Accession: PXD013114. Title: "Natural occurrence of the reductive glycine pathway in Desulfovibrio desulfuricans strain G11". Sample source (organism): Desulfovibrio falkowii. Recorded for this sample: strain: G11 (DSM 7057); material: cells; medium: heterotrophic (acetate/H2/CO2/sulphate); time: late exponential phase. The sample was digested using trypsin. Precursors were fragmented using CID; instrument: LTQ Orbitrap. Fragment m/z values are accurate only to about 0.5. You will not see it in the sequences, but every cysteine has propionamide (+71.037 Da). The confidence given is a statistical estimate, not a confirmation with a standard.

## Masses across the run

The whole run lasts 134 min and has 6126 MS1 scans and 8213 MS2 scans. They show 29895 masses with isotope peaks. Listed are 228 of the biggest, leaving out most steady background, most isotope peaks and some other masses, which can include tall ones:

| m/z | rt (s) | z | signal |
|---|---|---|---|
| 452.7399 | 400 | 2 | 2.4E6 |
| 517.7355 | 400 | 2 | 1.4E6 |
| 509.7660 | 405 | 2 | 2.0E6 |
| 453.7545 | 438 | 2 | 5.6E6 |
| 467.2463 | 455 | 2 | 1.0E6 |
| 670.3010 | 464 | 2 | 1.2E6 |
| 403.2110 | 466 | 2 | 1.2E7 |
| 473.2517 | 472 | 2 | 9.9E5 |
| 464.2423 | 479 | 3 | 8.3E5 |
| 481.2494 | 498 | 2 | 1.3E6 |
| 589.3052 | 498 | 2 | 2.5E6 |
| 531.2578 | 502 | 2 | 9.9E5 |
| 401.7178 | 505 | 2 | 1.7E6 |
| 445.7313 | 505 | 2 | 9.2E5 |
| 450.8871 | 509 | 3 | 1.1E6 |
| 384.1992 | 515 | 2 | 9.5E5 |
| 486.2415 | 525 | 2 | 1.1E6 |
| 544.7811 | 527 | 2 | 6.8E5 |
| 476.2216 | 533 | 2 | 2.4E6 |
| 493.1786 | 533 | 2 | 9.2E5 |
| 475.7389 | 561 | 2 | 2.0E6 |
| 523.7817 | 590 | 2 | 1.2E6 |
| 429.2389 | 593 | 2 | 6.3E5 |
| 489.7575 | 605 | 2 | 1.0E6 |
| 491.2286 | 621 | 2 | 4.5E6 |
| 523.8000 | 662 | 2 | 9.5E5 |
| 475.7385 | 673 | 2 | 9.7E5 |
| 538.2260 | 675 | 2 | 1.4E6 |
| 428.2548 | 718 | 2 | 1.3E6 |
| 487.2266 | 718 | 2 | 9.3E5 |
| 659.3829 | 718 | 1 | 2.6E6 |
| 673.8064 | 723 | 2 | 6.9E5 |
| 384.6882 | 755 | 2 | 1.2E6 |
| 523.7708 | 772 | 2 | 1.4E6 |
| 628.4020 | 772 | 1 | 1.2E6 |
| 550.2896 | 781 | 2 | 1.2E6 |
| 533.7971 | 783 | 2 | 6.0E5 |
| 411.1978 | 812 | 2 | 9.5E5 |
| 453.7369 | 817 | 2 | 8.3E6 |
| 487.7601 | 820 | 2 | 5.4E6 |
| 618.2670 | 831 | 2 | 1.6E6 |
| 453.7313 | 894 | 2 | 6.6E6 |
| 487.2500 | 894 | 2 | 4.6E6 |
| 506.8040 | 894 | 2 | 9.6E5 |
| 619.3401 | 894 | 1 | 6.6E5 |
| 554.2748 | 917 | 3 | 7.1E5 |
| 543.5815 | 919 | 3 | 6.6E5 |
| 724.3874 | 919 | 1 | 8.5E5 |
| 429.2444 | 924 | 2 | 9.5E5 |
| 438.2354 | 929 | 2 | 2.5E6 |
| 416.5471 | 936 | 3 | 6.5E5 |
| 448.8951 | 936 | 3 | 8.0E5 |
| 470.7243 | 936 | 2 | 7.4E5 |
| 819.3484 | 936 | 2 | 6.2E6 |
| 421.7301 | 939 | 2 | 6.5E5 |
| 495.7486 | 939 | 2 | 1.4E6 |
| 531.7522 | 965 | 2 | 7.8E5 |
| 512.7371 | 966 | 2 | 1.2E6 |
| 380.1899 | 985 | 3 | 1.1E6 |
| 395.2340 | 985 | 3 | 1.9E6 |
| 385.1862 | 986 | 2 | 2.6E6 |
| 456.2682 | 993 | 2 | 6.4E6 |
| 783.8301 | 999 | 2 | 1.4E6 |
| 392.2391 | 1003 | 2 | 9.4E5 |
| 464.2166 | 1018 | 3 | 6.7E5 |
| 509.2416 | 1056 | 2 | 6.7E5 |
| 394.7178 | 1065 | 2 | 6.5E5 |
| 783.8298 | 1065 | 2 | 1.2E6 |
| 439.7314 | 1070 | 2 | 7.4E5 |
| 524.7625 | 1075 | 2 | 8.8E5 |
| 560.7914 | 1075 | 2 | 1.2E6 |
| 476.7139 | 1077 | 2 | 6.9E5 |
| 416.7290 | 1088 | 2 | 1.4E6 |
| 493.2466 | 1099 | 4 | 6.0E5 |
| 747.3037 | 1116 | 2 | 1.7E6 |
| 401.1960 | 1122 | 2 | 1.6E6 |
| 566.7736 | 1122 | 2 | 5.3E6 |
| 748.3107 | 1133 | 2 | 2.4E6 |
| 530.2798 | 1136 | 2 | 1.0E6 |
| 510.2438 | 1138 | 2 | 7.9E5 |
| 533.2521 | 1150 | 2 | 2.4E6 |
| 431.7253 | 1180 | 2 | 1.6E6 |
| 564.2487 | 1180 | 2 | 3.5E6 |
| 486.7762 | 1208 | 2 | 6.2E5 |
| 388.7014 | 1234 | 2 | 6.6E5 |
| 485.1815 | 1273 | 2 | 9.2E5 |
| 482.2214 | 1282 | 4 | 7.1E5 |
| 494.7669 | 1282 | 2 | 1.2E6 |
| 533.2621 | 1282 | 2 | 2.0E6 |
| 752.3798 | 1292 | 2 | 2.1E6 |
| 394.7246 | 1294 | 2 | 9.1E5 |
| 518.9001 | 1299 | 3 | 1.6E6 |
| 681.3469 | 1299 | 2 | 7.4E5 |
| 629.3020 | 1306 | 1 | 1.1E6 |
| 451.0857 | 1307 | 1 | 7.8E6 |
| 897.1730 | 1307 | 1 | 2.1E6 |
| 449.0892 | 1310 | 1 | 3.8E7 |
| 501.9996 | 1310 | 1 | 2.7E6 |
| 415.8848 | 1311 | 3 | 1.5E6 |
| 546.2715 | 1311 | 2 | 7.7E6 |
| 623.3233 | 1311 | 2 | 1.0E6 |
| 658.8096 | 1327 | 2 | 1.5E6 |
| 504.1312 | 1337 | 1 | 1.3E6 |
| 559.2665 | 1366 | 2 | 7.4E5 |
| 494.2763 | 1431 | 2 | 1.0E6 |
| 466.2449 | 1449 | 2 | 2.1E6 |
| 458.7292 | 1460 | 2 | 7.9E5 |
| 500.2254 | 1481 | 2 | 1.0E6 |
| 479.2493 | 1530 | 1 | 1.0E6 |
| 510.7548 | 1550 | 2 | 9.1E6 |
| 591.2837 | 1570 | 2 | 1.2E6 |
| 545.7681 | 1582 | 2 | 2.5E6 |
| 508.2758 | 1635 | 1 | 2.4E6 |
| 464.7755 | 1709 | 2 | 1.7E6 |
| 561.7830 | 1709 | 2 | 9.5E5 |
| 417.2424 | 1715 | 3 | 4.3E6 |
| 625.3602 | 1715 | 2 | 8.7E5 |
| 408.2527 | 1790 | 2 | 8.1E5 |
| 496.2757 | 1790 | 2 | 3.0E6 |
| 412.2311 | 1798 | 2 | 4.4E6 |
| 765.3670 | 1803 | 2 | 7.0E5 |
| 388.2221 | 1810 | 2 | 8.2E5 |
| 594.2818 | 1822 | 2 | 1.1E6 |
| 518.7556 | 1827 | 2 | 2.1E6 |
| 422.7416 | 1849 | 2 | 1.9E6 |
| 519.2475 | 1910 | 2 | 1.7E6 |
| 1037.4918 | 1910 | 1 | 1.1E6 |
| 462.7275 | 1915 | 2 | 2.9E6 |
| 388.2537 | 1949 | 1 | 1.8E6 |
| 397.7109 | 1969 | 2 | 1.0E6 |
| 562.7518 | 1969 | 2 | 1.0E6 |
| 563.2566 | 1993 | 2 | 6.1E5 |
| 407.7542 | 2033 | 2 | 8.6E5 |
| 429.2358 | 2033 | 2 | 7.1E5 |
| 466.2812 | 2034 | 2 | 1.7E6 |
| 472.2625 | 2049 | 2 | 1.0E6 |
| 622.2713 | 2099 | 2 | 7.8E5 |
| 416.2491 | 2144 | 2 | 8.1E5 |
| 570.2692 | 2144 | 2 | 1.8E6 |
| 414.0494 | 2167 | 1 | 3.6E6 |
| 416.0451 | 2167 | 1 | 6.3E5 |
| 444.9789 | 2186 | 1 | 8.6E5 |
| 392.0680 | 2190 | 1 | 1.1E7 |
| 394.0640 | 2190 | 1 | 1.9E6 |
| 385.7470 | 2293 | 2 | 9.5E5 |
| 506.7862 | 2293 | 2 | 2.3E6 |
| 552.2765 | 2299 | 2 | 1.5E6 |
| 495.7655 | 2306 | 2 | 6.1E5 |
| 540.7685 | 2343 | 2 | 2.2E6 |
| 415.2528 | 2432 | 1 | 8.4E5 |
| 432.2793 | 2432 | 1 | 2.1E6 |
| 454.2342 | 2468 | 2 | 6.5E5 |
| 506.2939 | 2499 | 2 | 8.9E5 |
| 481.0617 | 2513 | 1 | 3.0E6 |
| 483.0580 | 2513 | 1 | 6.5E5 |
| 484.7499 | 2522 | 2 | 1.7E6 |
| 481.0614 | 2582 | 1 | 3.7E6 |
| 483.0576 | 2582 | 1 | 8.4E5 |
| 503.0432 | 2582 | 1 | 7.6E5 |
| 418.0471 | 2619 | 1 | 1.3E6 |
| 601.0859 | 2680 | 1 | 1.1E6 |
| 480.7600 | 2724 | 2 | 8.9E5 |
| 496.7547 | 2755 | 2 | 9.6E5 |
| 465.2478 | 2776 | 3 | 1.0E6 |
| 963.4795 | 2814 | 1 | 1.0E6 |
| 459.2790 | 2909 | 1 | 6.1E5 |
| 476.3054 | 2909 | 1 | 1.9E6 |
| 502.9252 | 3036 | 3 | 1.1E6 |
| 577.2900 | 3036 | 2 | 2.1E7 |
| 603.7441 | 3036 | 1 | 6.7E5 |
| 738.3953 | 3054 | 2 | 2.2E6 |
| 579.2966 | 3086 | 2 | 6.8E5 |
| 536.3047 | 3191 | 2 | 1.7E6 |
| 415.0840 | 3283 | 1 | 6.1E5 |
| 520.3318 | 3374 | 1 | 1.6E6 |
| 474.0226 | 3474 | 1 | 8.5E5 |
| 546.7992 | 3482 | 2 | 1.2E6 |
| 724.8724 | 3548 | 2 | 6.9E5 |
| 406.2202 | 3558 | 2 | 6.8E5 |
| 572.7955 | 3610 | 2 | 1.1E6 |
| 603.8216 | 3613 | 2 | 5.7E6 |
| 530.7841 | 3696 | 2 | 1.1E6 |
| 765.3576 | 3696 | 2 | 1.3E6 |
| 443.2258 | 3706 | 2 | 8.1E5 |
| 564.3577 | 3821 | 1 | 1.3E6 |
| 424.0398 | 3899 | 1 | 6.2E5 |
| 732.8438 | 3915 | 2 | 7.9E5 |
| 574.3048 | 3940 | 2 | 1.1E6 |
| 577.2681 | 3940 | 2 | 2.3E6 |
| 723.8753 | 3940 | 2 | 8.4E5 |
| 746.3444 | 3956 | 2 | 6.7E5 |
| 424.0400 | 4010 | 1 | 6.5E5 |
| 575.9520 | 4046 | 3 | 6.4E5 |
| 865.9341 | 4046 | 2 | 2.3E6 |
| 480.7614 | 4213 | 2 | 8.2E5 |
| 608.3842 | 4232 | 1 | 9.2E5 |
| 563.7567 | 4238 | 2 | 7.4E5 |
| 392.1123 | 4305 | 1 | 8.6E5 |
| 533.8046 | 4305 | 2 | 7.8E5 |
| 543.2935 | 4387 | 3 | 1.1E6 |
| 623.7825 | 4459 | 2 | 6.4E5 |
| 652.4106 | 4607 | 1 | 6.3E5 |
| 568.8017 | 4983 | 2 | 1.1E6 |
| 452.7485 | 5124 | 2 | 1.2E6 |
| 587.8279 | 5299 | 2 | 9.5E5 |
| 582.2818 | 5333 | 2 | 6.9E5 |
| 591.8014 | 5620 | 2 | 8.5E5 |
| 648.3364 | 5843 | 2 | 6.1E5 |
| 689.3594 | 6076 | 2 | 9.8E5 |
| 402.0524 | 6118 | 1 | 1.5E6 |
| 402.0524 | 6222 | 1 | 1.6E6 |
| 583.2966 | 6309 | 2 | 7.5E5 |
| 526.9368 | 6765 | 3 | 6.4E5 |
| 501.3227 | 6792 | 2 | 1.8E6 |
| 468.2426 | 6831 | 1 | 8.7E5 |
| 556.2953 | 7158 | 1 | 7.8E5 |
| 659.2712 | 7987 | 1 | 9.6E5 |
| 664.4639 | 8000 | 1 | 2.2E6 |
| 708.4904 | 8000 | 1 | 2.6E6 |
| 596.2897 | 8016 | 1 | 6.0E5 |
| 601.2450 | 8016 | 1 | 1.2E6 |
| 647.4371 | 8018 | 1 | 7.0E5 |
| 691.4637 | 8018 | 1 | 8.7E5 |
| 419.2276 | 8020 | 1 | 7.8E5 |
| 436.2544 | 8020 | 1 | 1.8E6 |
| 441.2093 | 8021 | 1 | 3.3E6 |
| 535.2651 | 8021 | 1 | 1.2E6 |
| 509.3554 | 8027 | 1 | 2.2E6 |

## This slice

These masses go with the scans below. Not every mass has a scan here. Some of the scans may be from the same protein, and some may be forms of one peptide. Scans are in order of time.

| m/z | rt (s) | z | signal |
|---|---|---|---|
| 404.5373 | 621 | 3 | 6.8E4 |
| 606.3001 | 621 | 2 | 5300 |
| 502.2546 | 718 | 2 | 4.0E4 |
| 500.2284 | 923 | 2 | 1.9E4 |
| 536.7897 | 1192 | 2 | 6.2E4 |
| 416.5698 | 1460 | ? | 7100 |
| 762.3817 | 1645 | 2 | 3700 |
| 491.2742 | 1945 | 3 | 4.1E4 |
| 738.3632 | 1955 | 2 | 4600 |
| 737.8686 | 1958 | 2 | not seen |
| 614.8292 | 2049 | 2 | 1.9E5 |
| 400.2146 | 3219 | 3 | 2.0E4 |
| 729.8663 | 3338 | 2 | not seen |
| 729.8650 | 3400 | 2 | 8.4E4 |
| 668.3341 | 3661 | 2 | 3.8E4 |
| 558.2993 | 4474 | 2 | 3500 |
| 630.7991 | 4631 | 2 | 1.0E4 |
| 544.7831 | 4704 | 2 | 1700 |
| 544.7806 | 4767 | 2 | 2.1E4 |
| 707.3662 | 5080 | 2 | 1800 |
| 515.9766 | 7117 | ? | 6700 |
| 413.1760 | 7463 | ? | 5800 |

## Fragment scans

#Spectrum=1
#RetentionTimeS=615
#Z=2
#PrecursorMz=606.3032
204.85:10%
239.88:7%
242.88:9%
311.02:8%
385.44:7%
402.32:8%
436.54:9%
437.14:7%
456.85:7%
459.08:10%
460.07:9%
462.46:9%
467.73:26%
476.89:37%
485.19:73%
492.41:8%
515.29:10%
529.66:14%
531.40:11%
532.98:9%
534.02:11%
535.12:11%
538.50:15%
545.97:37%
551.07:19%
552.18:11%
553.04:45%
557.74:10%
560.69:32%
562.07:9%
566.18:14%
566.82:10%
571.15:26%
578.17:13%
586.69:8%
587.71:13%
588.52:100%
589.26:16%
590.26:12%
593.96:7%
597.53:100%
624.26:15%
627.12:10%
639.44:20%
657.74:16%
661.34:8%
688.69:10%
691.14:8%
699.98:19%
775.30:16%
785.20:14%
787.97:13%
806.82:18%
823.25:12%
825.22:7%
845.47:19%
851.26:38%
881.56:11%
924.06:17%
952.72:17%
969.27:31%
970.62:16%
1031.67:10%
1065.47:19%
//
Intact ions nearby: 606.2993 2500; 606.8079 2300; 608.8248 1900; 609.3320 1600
Ranking:
* LEGHNGAGDTLK | 99%
Source protein: biotin carboxylase (Defa_22240, A0ABQ0EAZ8)
Labelled peaks:
  597.53 precursor-H2O 2+
  485.19 y10 2+
  851.26 b9
  476.89 b10 2+
  969.27 y10
  1065.47 b11
  551.07 b5
  775.30 y8
  534.02 b5-NH3
  515.29 y5-H2O
  459.08 y4-NH3
  242.88 b2
  661.34 y7
  456.85 y9 2+
  437.14 b4

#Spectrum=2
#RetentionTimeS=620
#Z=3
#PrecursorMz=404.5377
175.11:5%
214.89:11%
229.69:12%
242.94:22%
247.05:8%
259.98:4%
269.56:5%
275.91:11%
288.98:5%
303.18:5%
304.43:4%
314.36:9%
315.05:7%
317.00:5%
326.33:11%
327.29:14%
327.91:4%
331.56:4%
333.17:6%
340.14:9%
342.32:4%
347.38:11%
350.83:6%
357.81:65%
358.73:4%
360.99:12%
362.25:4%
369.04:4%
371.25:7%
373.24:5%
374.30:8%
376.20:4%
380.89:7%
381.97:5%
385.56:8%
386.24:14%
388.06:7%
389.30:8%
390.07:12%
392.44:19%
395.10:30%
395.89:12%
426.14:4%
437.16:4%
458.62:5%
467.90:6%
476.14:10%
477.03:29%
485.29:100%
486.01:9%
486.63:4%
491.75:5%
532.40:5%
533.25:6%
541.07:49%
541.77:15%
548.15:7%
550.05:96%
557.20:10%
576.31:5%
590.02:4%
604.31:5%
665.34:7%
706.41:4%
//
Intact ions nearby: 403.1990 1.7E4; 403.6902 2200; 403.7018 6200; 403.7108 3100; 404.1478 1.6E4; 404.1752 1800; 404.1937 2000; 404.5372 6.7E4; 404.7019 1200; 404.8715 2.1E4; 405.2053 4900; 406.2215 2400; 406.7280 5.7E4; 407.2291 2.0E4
The same neutral mass as scan 1, at another charge and at about the same time. The peaks in common include that scan's b2, b4 and y10 2+.
Ranking:
* LEGHNGAGDTLK | 99%
Source protein: biotin carboxylase (Defa_22240, A0ABQ0EAZ8)
Labelled peaks:
  485.29 y10 2+
  550.05 y11 2+
  242.94 b2
  360.99 y3
  275.91 b5 2+
  214.89 a2
  476.14 y4
  340.14 b7 2+
  388.06 y8 2+
  604.31 y6
  259.98 y2
  437.16 b4

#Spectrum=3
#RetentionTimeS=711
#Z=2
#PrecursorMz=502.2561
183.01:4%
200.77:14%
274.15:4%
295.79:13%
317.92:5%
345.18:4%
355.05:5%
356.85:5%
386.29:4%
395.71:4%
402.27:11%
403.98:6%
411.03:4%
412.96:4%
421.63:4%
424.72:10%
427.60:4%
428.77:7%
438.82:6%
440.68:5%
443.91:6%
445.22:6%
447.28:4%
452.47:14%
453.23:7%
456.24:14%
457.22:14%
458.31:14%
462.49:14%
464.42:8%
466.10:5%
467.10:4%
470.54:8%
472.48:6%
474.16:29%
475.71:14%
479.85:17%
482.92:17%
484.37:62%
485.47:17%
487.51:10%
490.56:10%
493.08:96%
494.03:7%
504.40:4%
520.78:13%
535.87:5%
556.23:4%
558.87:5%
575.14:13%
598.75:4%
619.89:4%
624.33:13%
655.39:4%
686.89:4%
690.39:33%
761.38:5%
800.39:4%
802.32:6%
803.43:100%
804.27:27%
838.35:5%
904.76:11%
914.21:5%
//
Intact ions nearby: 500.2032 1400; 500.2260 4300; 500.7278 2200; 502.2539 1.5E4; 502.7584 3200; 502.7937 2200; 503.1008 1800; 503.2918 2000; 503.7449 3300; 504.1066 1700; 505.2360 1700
Ranking:
* VTLDQENGK | 99%
Source protein: Probable periplasmic serine endoprotease DegP-like (Defa_11790, A0ABQ0E7R8)
Labelled peaks:
  803.43 y7
  493.08 precursor-H2O 2+
  690.39 y6
  804.27 y7 13C
  575.14 y5
  402.27 y7 2+
  447.28 y4
  800.39 b7
  183.01 b2-H2O

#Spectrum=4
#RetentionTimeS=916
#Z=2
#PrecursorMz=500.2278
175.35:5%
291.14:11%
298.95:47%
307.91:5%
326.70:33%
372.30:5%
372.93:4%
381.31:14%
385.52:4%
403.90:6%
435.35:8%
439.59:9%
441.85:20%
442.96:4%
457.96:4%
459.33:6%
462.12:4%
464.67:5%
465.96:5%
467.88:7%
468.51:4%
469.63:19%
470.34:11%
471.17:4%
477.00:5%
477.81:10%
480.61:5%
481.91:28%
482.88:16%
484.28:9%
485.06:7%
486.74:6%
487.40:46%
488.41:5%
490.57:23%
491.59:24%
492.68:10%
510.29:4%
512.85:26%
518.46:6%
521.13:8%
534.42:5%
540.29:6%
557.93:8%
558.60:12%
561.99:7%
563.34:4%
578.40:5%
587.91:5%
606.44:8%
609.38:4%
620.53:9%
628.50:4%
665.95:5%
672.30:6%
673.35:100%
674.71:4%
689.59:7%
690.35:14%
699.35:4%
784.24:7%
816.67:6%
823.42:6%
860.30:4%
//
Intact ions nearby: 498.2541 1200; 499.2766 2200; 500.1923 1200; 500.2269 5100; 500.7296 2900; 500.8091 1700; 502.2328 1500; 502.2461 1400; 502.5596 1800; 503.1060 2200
Ranking:
* YYDAPAGSR | 95%
Source protein: Threonine synthase (thrC, A0ABQ0EBD3)
Labelled peaks:
  673.35 y7
  298.95 a2
  487.40 y5
  326.70 b2
  512.85 b4
  441.85 b3
  557.93 y6
  488.41 y5 13C
  442.96 b3 13C
  372.93 y4-NH3

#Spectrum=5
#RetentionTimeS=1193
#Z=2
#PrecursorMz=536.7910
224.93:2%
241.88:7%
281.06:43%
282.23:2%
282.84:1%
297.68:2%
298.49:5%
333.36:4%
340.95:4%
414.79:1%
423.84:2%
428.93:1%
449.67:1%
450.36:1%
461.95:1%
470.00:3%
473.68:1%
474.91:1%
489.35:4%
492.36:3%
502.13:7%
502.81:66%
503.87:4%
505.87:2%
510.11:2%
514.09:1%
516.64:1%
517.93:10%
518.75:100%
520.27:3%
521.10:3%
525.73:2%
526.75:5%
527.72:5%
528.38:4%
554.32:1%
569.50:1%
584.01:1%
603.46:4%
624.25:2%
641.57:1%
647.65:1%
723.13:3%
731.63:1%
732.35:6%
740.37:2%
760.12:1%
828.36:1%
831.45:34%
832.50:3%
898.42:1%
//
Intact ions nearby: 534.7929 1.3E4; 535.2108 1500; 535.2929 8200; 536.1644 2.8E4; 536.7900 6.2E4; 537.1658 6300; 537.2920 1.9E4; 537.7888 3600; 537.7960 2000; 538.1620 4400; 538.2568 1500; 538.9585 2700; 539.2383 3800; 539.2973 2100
Ranking:
* IQVENGVSAR | 99%
Source protein: biotin carboxylase (Defa_22240, A0ABQ0EAZ8)
Labelled peaks:
  831.45 y8
  732.35 y7
  527.72 precursor-H2O 2+
  603.46 y6
  333.36 y3
  489.35 y5
  832.50 y8 13C
  224.93 b2-NH3

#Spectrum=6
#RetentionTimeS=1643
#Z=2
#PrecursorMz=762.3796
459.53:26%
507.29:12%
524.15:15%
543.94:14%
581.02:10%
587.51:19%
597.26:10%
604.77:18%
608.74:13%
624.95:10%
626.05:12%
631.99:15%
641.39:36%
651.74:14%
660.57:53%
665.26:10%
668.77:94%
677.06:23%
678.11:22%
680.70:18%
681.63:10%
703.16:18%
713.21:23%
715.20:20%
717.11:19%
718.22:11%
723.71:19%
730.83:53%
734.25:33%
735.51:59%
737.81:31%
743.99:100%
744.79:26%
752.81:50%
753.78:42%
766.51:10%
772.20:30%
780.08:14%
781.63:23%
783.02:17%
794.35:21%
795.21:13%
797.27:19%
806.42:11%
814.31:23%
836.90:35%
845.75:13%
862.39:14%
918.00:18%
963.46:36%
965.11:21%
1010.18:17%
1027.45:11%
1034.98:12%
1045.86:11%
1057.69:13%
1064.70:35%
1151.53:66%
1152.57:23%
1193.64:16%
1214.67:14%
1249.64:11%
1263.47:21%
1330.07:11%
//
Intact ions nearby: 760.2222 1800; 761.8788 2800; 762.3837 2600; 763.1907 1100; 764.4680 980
Ranking:
* SVGQSTTFQQGQVR with an M+1 precursor | 99%
Source protein: Protein HflK (hflK, A0ABQ0E8Q2)
Labelled peaks:
  1151.53 y10
  752.81 precursor-H2O 2+
  963.46 y8
  1064.70 y9
  459.53 y4 or b5
  1152.57 y10 13C
  587.51 y5
  1249.64 b12

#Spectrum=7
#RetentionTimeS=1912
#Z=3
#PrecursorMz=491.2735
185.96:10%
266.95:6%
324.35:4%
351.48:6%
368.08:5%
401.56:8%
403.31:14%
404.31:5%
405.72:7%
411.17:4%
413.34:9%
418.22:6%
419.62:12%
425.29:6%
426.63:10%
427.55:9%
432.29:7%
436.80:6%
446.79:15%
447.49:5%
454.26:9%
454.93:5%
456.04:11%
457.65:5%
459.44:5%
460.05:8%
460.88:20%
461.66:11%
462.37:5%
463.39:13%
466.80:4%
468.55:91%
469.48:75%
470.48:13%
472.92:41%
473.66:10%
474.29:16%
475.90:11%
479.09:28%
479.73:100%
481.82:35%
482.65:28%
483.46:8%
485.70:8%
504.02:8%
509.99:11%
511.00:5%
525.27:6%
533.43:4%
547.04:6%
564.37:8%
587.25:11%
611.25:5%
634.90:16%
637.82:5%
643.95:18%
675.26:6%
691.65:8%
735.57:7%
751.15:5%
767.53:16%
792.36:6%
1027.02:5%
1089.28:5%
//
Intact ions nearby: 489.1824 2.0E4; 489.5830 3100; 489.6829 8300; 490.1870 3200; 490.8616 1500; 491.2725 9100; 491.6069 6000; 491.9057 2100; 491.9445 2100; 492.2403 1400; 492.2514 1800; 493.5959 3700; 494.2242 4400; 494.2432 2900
Ranking:
* ANLKPVNTSEALSK | 99%
Source protein: Probable periplasmic serine endoprotease DegP-like (Defa_11790, A0ABQ0E7R8)
Labelled peaks:
  643.95 y12 2+
  634.90 y12-H2O 2+
  463.39 b9 2+
  419.62 b8 2+
  587.25 y11 2+
  185.96 b2
  454.26 b9-H2O 2+
  735.57 y7
  425.29 y8 2+
  418.22 y4

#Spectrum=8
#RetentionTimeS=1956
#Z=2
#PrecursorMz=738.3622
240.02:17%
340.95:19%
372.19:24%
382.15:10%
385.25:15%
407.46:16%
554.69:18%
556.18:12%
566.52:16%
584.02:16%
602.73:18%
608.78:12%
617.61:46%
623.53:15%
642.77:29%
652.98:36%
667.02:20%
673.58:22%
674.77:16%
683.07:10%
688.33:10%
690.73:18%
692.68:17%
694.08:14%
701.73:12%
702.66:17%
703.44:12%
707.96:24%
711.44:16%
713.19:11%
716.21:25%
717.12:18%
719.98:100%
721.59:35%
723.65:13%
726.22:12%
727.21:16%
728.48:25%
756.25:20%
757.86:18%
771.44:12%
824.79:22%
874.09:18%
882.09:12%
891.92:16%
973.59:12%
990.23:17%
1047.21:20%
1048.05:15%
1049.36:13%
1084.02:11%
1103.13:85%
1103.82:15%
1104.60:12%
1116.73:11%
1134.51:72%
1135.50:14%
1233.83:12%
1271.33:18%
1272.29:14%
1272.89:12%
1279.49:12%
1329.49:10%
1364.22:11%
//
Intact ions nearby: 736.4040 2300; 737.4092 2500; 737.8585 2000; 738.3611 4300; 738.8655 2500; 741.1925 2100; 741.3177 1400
Ranking:
* GALVGSVM(ox)ENEPAGK with an M+1 precursor | 98%
Source protein: Probable periplasmic serine endoprotease DegP-like (Defa_11790, A0ABQ0E7R8)
Labelled peaks:
  1103.13 b11
  1134.51 y11
  617.61 y12 2+
  372.19 y4
  673.58 y13 2+
  340.95 b4
  1271.33 b13
  990.23 y9
  584.02 b7
  1135.50 y11 13C
  1272.29 b13 13C
  713.19 b8-H2O

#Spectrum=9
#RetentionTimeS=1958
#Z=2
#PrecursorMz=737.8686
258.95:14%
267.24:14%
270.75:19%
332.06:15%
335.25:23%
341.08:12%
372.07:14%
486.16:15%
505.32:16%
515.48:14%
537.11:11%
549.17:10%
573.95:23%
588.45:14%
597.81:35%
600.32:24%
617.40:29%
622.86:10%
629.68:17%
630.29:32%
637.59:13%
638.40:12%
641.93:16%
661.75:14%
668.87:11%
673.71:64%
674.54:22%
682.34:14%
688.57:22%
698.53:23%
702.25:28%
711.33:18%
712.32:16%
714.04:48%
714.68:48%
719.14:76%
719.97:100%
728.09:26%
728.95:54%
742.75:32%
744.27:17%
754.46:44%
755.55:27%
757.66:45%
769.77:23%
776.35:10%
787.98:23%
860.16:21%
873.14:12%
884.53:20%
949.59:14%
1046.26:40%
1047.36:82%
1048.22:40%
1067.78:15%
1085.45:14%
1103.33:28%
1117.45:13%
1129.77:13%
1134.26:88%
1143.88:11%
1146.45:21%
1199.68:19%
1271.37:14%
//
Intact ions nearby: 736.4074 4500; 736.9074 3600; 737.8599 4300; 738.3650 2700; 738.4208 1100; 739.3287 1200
Ranking:
* GALVGSVM(ox)ENEPAGK | 90%
Source protein: Probable periplasmic serine endoprotease DegP-like (Defa_11790, A0ABQ0E7R8)
Labelled peaks:
  1134.26 y11
  673.71 y13 2+
  728.95 precursor-H2O 2+
  617.40 y12 2+
  1103.33 b11
  744.27 y7
  1085.45 b11-H2O
  372.07 y4
  1117.45 y11-NH3
  341.08 b4

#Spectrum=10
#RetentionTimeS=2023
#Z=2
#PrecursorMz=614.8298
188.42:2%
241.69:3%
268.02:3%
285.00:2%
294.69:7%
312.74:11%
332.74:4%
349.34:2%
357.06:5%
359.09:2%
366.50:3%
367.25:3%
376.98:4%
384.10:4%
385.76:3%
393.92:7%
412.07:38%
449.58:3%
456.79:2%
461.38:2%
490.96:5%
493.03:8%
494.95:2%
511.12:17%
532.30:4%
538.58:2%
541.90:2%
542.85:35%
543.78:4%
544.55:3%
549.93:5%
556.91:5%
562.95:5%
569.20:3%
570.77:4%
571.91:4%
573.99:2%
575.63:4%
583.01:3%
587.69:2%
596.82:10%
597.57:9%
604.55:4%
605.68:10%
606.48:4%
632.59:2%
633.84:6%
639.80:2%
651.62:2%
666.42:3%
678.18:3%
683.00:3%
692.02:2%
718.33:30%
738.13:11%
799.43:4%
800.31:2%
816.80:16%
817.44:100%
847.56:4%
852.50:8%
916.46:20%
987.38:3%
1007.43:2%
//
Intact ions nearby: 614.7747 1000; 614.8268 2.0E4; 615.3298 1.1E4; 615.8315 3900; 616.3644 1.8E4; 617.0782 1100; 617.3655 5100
Ranking:
* SGPAVVNINTEK | 99%
Source protein: Probable periplasmic serine endoprotease DegP-like (Defa_11790, A0ABQ0E7R8)
Labelled peaks:
  817.44 y7
  412.07 b5
  542.85 y10 2+
  718.33 y6
  916.46 y8
  511.12 b6
  738.13 b8
  312.74 b4
  605.68 precursor-H2O 2+
  493.03 b6-H2O
  852.50 b9
  393.92 b5-H2O
  490.96 y4
  376.98 y3
  384.10 a5
  987.38 y9
  359.09 y3-H2O
  285.00 a4

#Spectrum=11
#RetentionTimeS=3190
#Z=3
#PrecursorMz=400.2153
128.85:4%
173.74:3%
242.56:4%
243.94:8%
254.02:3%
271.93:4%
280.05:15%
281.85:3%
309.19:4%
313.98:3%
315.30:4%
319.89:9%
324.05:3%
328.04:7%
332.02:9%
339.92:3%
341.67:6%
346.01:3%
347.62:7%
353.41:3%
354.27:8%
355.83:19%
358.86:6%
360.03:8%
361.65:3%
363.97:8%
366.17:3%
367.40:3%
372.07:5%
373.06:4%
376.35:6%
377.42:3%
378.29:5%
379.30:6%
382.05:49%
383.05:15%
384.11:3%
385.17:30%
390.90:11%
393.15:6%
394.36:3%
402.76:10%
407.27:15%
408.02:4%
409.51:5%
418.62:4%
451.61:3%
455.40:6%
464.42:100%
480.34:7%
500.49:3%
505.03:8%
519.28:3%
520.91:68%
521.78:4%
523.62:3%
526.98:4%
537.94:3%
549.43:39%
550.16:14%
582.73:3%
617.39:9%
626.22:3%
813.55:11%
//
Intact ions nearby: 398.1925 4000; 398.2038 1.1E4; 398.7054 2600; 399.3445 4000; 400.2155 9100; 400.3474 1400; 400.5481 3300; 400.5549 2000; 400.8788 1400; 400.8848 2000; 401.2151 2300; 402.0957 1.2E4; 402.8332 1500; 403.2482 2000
Ranking:
* TGINPVHFGTR | 99%
Source protein: biotin carboxylase (Defa_22240, A0ABQ0EAZ8)
Labelled peaks:
  464.42 y8 2+
  520.91 y9 2+
  549.43 y10 2+
  407.27 y7 2+
  813.55 y7
  617.39 y5
  480.34 y4
  358.86 y6 2+

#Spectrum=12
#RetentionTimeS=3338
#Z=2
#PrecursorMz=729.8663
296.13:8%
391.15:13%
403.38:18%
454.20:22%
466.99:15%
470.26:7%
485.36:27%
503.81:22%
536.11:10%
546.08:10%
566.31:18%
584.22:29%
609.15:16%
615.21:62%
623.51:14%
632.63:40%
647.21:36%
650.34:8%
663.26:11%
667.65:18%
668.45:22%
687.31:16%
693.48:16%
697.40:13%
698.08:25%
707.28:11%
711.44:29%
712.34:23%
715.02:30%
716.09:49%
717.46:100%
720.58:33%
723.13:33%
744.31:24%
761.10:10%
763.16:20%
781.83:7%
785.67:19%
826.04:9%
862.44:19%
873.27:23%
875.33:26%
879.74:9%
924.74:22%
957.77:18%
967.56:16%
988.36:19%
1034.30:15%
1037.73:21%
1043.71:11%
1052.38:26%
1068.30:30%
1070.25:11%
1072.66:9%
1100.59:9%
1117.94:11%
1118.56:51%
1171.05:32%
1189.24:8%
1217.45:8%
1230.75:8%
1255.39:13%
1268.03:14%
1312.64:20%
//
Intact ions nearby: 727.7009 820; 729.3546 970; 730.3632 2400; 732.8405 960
Ranking:
* GALVGSVMENEPAGK | 99%
Source protein: Probable periplasmic serine endoprotease DegP-like (Defa_11790, A0ABQ0E7R8)
Labelled peaks:
  615.21 y6
  1118.56 y11
  720.58 precursor-H2O 2+
  584.22 b7
  485.36 b6
  875.33 y8
  744.31 y7
  1312.64 b14
  566.31 b7-H2O
  697.40 b8-H2O
  1255.39 b13
  1217.45 y12

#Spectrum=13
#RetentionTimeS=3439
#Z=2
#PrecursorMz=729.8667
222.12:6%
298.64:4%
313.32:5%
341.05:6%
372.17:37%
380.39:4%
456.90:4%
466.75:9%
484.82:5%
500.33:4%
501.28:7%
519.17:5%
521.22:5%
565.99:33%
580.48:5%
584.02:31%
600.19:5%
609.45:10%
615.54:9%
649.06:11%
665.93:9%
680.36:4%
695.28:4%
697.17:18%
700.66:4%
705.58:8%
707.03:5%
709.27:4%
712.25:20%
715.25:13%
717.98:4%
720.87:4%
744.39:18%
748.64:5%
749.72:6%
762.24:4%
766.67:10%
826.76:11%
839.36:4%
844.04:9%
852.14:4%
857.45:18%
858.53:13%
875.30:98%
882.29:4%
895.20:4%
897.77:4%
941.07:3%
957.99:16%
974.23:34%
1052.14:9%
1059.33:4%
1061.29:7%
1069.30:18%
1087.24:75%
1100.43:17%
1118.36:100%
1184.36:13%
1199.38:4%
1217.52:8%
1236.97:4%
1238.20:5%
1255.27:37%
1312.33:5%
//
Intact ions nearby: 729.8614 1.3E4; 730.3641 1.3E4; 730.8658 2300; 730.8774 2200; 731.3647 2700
Same precursor as scan 12, but 2 min later. Shared peaks include scan 12's b7, b13, y7, y8, y11 and y12.
Ranking:
* GALVGSVMENEPAGK | 99%
Source protein: Probable periplasmic serine endoprotease DegP-like (Defa_11790, A0ABQ0E7R8)
Labelled peaks:
  1118.36 y11
  875.30 y8
  1087.24 b11
  1255.27 b13
  372.17 y4
  974.23 y9
  584.02 b7
  744.39 y7
  697.17 b8-H2O
  1069.30 b11-H2O
  1100.43 y11-H2O
  1184.36 b12
  715.25 b8
  609.45 y12 2+
  844.04 b9
  665.93 y13 2+
  1217.52 y12
  501.28 y5
  1061.29 y10
  341.05 b4
  1199.38 y12-H2O
  1059.33 a11
  720.87 precursor-H2O 2+

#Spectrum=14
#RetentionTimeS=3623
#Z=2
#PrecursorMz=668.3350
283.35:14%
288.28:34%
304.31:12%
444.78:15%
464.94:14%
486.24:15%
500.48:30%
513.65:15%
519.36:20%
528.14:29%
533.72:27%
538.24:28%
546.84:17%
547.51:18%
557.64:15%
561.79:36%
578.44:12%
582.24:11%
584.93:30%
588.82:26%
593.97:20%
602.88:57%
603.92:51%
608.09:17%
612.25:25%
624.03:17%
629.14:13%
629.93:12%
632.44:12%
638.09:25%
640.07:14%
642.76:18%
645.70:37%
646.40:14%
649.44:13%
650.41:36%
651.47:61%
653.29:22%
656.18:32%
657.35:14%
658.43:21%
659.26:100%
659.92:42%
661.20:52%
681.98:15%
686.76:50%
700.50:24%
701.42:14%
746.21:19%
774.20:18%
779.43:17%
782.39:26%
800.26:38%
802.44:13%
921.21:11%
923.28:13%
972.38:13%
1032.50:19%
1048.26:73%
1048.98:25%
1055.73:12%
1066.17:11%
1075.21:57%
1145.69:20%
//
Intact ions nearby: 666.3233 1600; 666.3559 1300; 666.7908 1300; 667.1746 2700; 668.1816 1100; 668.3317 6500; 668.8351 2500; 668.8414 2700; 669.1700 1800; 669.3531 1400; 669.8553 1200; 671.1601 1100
Ranking:
* SNVNFLAANTER | 98%
Source protein: biotin carboxylase (Defa_22240, A0ABQ0EAZ8)
Labelled peaks:
  659.26 precursor-H2O 2+
  661.20 y6
  519.36 y4
  1032.50 b10
  746.21 b7
  304.31 y2

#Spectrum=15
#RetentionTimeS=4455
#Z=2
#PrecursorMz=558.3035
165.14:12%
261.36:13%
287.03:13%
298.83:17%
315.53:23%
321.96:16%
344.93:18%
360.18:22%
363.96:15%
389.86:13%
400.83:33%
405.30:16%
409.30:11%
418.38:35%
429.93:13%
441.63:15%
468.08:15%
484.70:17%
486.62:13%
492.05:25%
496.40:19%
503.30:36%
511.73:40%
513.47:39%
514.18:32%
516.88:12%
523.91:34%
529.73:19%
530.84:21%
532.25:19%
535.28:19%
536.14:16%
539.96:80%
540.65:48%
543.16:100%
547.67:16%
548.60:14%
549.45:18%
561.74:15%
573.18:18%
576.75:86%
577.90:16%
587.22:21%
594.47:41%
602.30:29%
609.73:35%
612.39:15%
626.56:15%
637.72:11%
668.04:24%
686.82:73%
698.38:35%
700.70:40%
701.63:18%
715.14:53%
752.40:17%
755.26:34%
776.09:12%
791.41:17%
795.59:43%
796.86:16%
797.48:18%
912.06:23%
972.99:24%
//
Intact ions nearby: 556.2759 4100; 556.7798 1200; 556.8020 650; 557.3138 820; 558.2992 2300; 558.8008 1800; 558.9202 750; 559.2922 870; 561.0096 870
Ranking:
* DGDIILAVDGK | 95%
Source protein: Probable periplasmic serine endoprotease DegP-like (Defa_11790, A0ABQ0E7R8)
Labelled peaks:
  715.14 y7
  698.38 b7
  418.38 y4
  514.18 b5
  602.30 y6
  549.45 precursor-H2O 2+
  797.48 b8

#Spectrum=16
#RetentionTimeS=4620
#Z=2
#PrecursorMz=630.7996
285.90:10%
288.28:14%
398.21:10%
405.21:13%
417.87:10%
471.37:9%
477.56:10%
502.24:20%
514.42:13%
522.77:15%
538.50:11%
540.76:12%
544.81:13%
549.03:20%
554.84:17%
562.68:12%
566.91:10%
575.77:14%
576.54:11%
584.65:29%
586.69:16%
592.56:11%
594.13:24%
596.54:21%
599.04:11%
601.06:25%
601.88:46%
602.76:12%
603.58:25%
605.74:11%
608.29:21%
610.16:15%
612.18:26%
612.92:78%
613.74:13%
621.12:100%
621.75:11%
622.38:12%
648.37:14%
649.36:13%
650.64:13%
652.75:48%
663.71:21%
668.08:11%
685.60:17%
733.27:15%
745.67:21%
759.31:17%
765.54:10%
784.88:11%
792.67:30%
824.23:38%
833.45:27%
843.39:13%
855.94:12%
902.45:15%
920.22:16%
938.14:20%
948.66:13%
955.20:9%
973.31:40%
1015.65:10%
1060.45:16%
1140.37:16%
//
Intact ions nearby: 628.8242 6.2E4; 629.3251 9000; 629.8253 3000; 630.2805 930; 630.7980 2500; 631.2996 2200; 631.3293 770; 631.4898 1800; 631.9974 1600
Ranking:
* ESAGGNGWDVLR | 90%
Source protein: Tim44-like domain-containing protein (Defa_04640, A0ABQ0E5S0)
Labelled peaks:
  973.31 b10 or y9
  502.24 y4
  759.31 b8
  522.77 y10 2+
  288.28 y2
  621.75 precursor-H2O 2+

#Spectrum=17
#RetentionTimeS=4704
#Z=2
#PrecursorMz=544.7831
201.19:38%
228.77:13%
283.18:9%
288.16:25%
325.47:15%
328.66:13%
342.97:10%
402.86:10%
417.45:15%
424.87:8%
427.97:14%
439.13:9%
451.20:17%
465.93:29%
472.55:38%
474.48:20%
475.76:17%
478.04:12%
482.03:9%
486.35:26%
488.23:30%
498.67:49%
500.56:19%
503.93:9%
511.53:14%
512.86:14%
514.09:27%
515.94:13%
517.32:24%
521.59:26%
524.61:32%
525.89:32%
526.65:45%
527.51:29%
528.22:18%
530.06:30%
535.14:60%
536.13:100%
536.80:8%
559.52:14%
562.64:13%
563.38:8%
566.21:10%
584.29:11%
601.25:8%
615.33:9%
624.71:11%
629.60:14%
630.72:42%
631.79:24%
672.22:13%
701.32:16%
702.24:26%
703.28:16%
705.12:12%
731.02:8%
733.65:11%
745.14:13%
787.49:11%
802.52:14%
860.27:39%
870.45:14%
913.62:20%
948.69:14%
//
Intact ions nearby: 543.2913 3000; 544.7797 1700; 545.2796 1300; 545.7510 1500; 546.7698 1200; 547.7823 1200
Ranking:
* DIDDASALLR | 98%
Source protein: Probable periplasmic serine endoprotease DegP-like (Defa_11790, A0ABQ0E7R8)
Labelled peaks:
  536.13 precursor-H2O 2+
  860.27 y8
  201.19 a2
  472.55 y4
  530.06 b5
  288.16 y2

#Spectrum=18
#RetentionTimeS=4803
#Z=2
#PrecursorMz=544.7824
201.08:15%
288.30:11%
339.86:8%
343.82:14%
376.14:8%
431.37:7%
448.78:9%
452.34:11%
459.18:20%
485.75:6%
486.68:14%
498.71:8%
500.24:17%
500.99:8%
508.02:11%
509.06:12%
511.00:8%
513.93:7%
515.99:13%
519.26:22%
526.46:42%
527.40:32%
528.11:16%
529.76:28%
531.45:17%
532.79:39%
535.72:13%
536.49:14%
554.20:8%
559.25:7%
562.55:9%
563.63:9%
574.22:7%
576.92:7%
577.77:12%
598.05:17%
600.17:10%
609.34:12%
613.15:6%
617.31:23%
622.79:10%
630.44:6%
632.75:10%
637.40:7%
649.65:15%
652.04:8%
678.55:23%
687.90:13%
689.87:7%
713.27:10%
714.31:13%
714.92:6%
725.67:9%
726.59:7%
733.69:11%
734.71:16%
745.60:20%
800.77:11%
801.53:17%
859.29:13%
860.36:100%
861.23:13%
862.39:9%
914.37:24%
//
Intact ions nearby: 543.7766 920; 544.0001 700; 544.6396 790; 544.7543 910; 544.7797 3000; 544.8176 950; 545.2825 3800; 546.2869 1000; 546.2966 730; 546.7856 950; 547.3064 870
Ranking:
* DIDDASALLR | 99%
Source protein: Probable periplasmic serine endoprotease DegP-like (Defa_11790, A0ABQ0E7R8)
Labelled peaks:
  860.36 y8
  914.37 b9
  617.31 b6
  459.18 b4
  801.53 b8
  201.08 a2
  535.72 precursor-H2O 2+
  861.23 y8 13C
  288.30 y2
  559.25 y5
  630.44 y6

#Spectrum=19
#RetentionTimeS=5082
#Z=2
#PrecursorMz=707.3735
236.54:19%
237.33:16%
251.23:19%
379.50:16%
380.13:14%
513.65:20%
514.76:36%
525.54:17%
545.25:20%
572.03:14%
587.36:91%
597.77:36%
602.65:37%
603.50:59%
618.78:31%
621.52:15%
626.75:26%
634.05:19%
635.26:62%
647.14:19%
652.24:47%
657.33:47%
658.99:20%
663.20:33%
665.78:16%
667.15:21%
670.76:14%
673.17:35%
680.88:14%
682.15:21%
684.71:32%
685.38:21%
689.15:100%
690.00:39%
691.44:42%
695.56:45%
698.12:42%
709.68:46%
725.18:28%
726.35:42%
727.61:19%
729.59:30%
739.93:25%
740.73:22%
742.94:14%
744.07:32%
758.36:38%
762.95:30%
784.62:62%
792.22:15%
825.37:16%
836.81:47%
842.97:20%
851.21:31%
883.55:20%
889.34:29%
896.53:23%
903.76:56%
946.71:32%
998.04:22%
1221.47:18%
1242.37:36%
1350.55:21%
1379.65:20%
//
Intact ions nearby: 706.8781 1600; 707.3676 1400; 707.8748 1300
Ranking: no reliable match

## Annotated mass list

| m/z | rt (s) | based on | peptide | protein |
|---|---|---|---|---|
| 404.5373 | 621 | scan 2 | LEGHNGAGDTLK | biotin carboxylase (A0ABQ0EAZ8) |
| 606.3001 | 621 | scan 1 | LEGHNGAGDTLK | biotin carboxylase (A0ABQ0EAZ8) |
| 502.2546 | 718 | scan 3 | VTLDQENGK | Probable periplasmic serine endoprotease DegP-like (A0ABQ0E7R8) |
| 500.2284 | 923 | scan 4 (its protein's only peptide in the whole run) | YYDAPAGSR | thrC (rests on one peptide) |
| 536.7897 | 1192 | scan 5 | IQVENGVSAR | biotin carboxylase (A0ABQ0EAZ8) |
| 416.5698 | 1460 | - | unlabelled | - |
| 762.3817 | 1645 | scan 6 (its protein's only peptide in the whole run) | SVGQSTTFQQGQVR with an M+1 precursor | hflK (rests on one peptide) |
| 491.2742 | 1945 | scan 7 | ANLKPVNTSEALSK | Probable periplasmic serine endoprotease DegP-like (A0ABQ0E7R8) |
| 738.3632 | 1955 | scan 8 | GALVGSVM(ox)ENEPAGK with an M+1 precursor | Probable periplasmic serine endoprotease DegP-like (A0ABQ0E7R8) |
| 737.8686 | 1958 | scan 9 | GALVGSVM(ox)ENEPAGK | Probable periplasmic serine endoprotease DegP-like (A0ABQ0E7R8) |
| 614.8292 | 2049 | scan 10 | SGPAVVNINTEK | Probable periplasmic serine endoprotease DegP-like (A0ABQ0E7R8) |
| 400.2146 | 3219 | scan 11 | TGINPVHFGTR | biotin carboxylase (A0ABQ0EAZ8) |
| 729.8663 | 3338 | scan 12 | GALVGSVMENEPAGK | Probable periplasmic serine endoprotease DegP-like (A0ABQ0E7R8) |
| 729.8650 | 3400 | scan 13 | GALVGSVMENEPAGK | Probable periplasmic serine endoprotease DegP-like (A0ABQ0E7R8) |
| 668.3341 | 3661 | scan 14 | SNVNFLAANTER | biotin carboxylase (A0ABQ0EAZ8) |
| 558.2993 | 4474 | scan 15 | DGDIILAVDGK | Probable periplasmic serine endoprotease DegP-like (A0ABQ0E7R8) |
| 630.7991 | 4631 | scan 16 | ESAGGNGWDVLR | Tim44-like domain-containing protein (A0ABQ0E5S0) |
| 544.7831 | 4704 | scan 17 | DIDDASALLR | Probable periplasmic serine endoprotease DegP-like (A0ABQ0E7R8) |
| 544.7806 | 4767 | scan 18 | DIDDASALLR | Probable periplasmic serine endoprotease DegP-like (A0ABQ0E7R8) |
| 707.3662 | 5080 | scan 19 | unlabelled | - |
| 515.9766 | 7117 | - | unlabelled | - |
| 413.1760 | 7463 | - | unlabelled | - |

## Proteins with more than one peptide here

- Scans 1, 2, 5, 11 and 14: 4 peptides of biotin carboxylase (Defa_22240, A0ABQ0EAZ8). These scans cover residues 240-250, 325-334 and 452-475 of its 479 residues.
- Scans 3, 7, 8, 9, 10, 12, 13, 15, 17 and 18: 6 peptides of Probable periplasmic serine endoprotease DegP-like (Defa_11790, A0ABQ0E7R8). These scans cover residues 37-48, 120-128, 292-306, 311-331 and 431-444 of its 475 residues.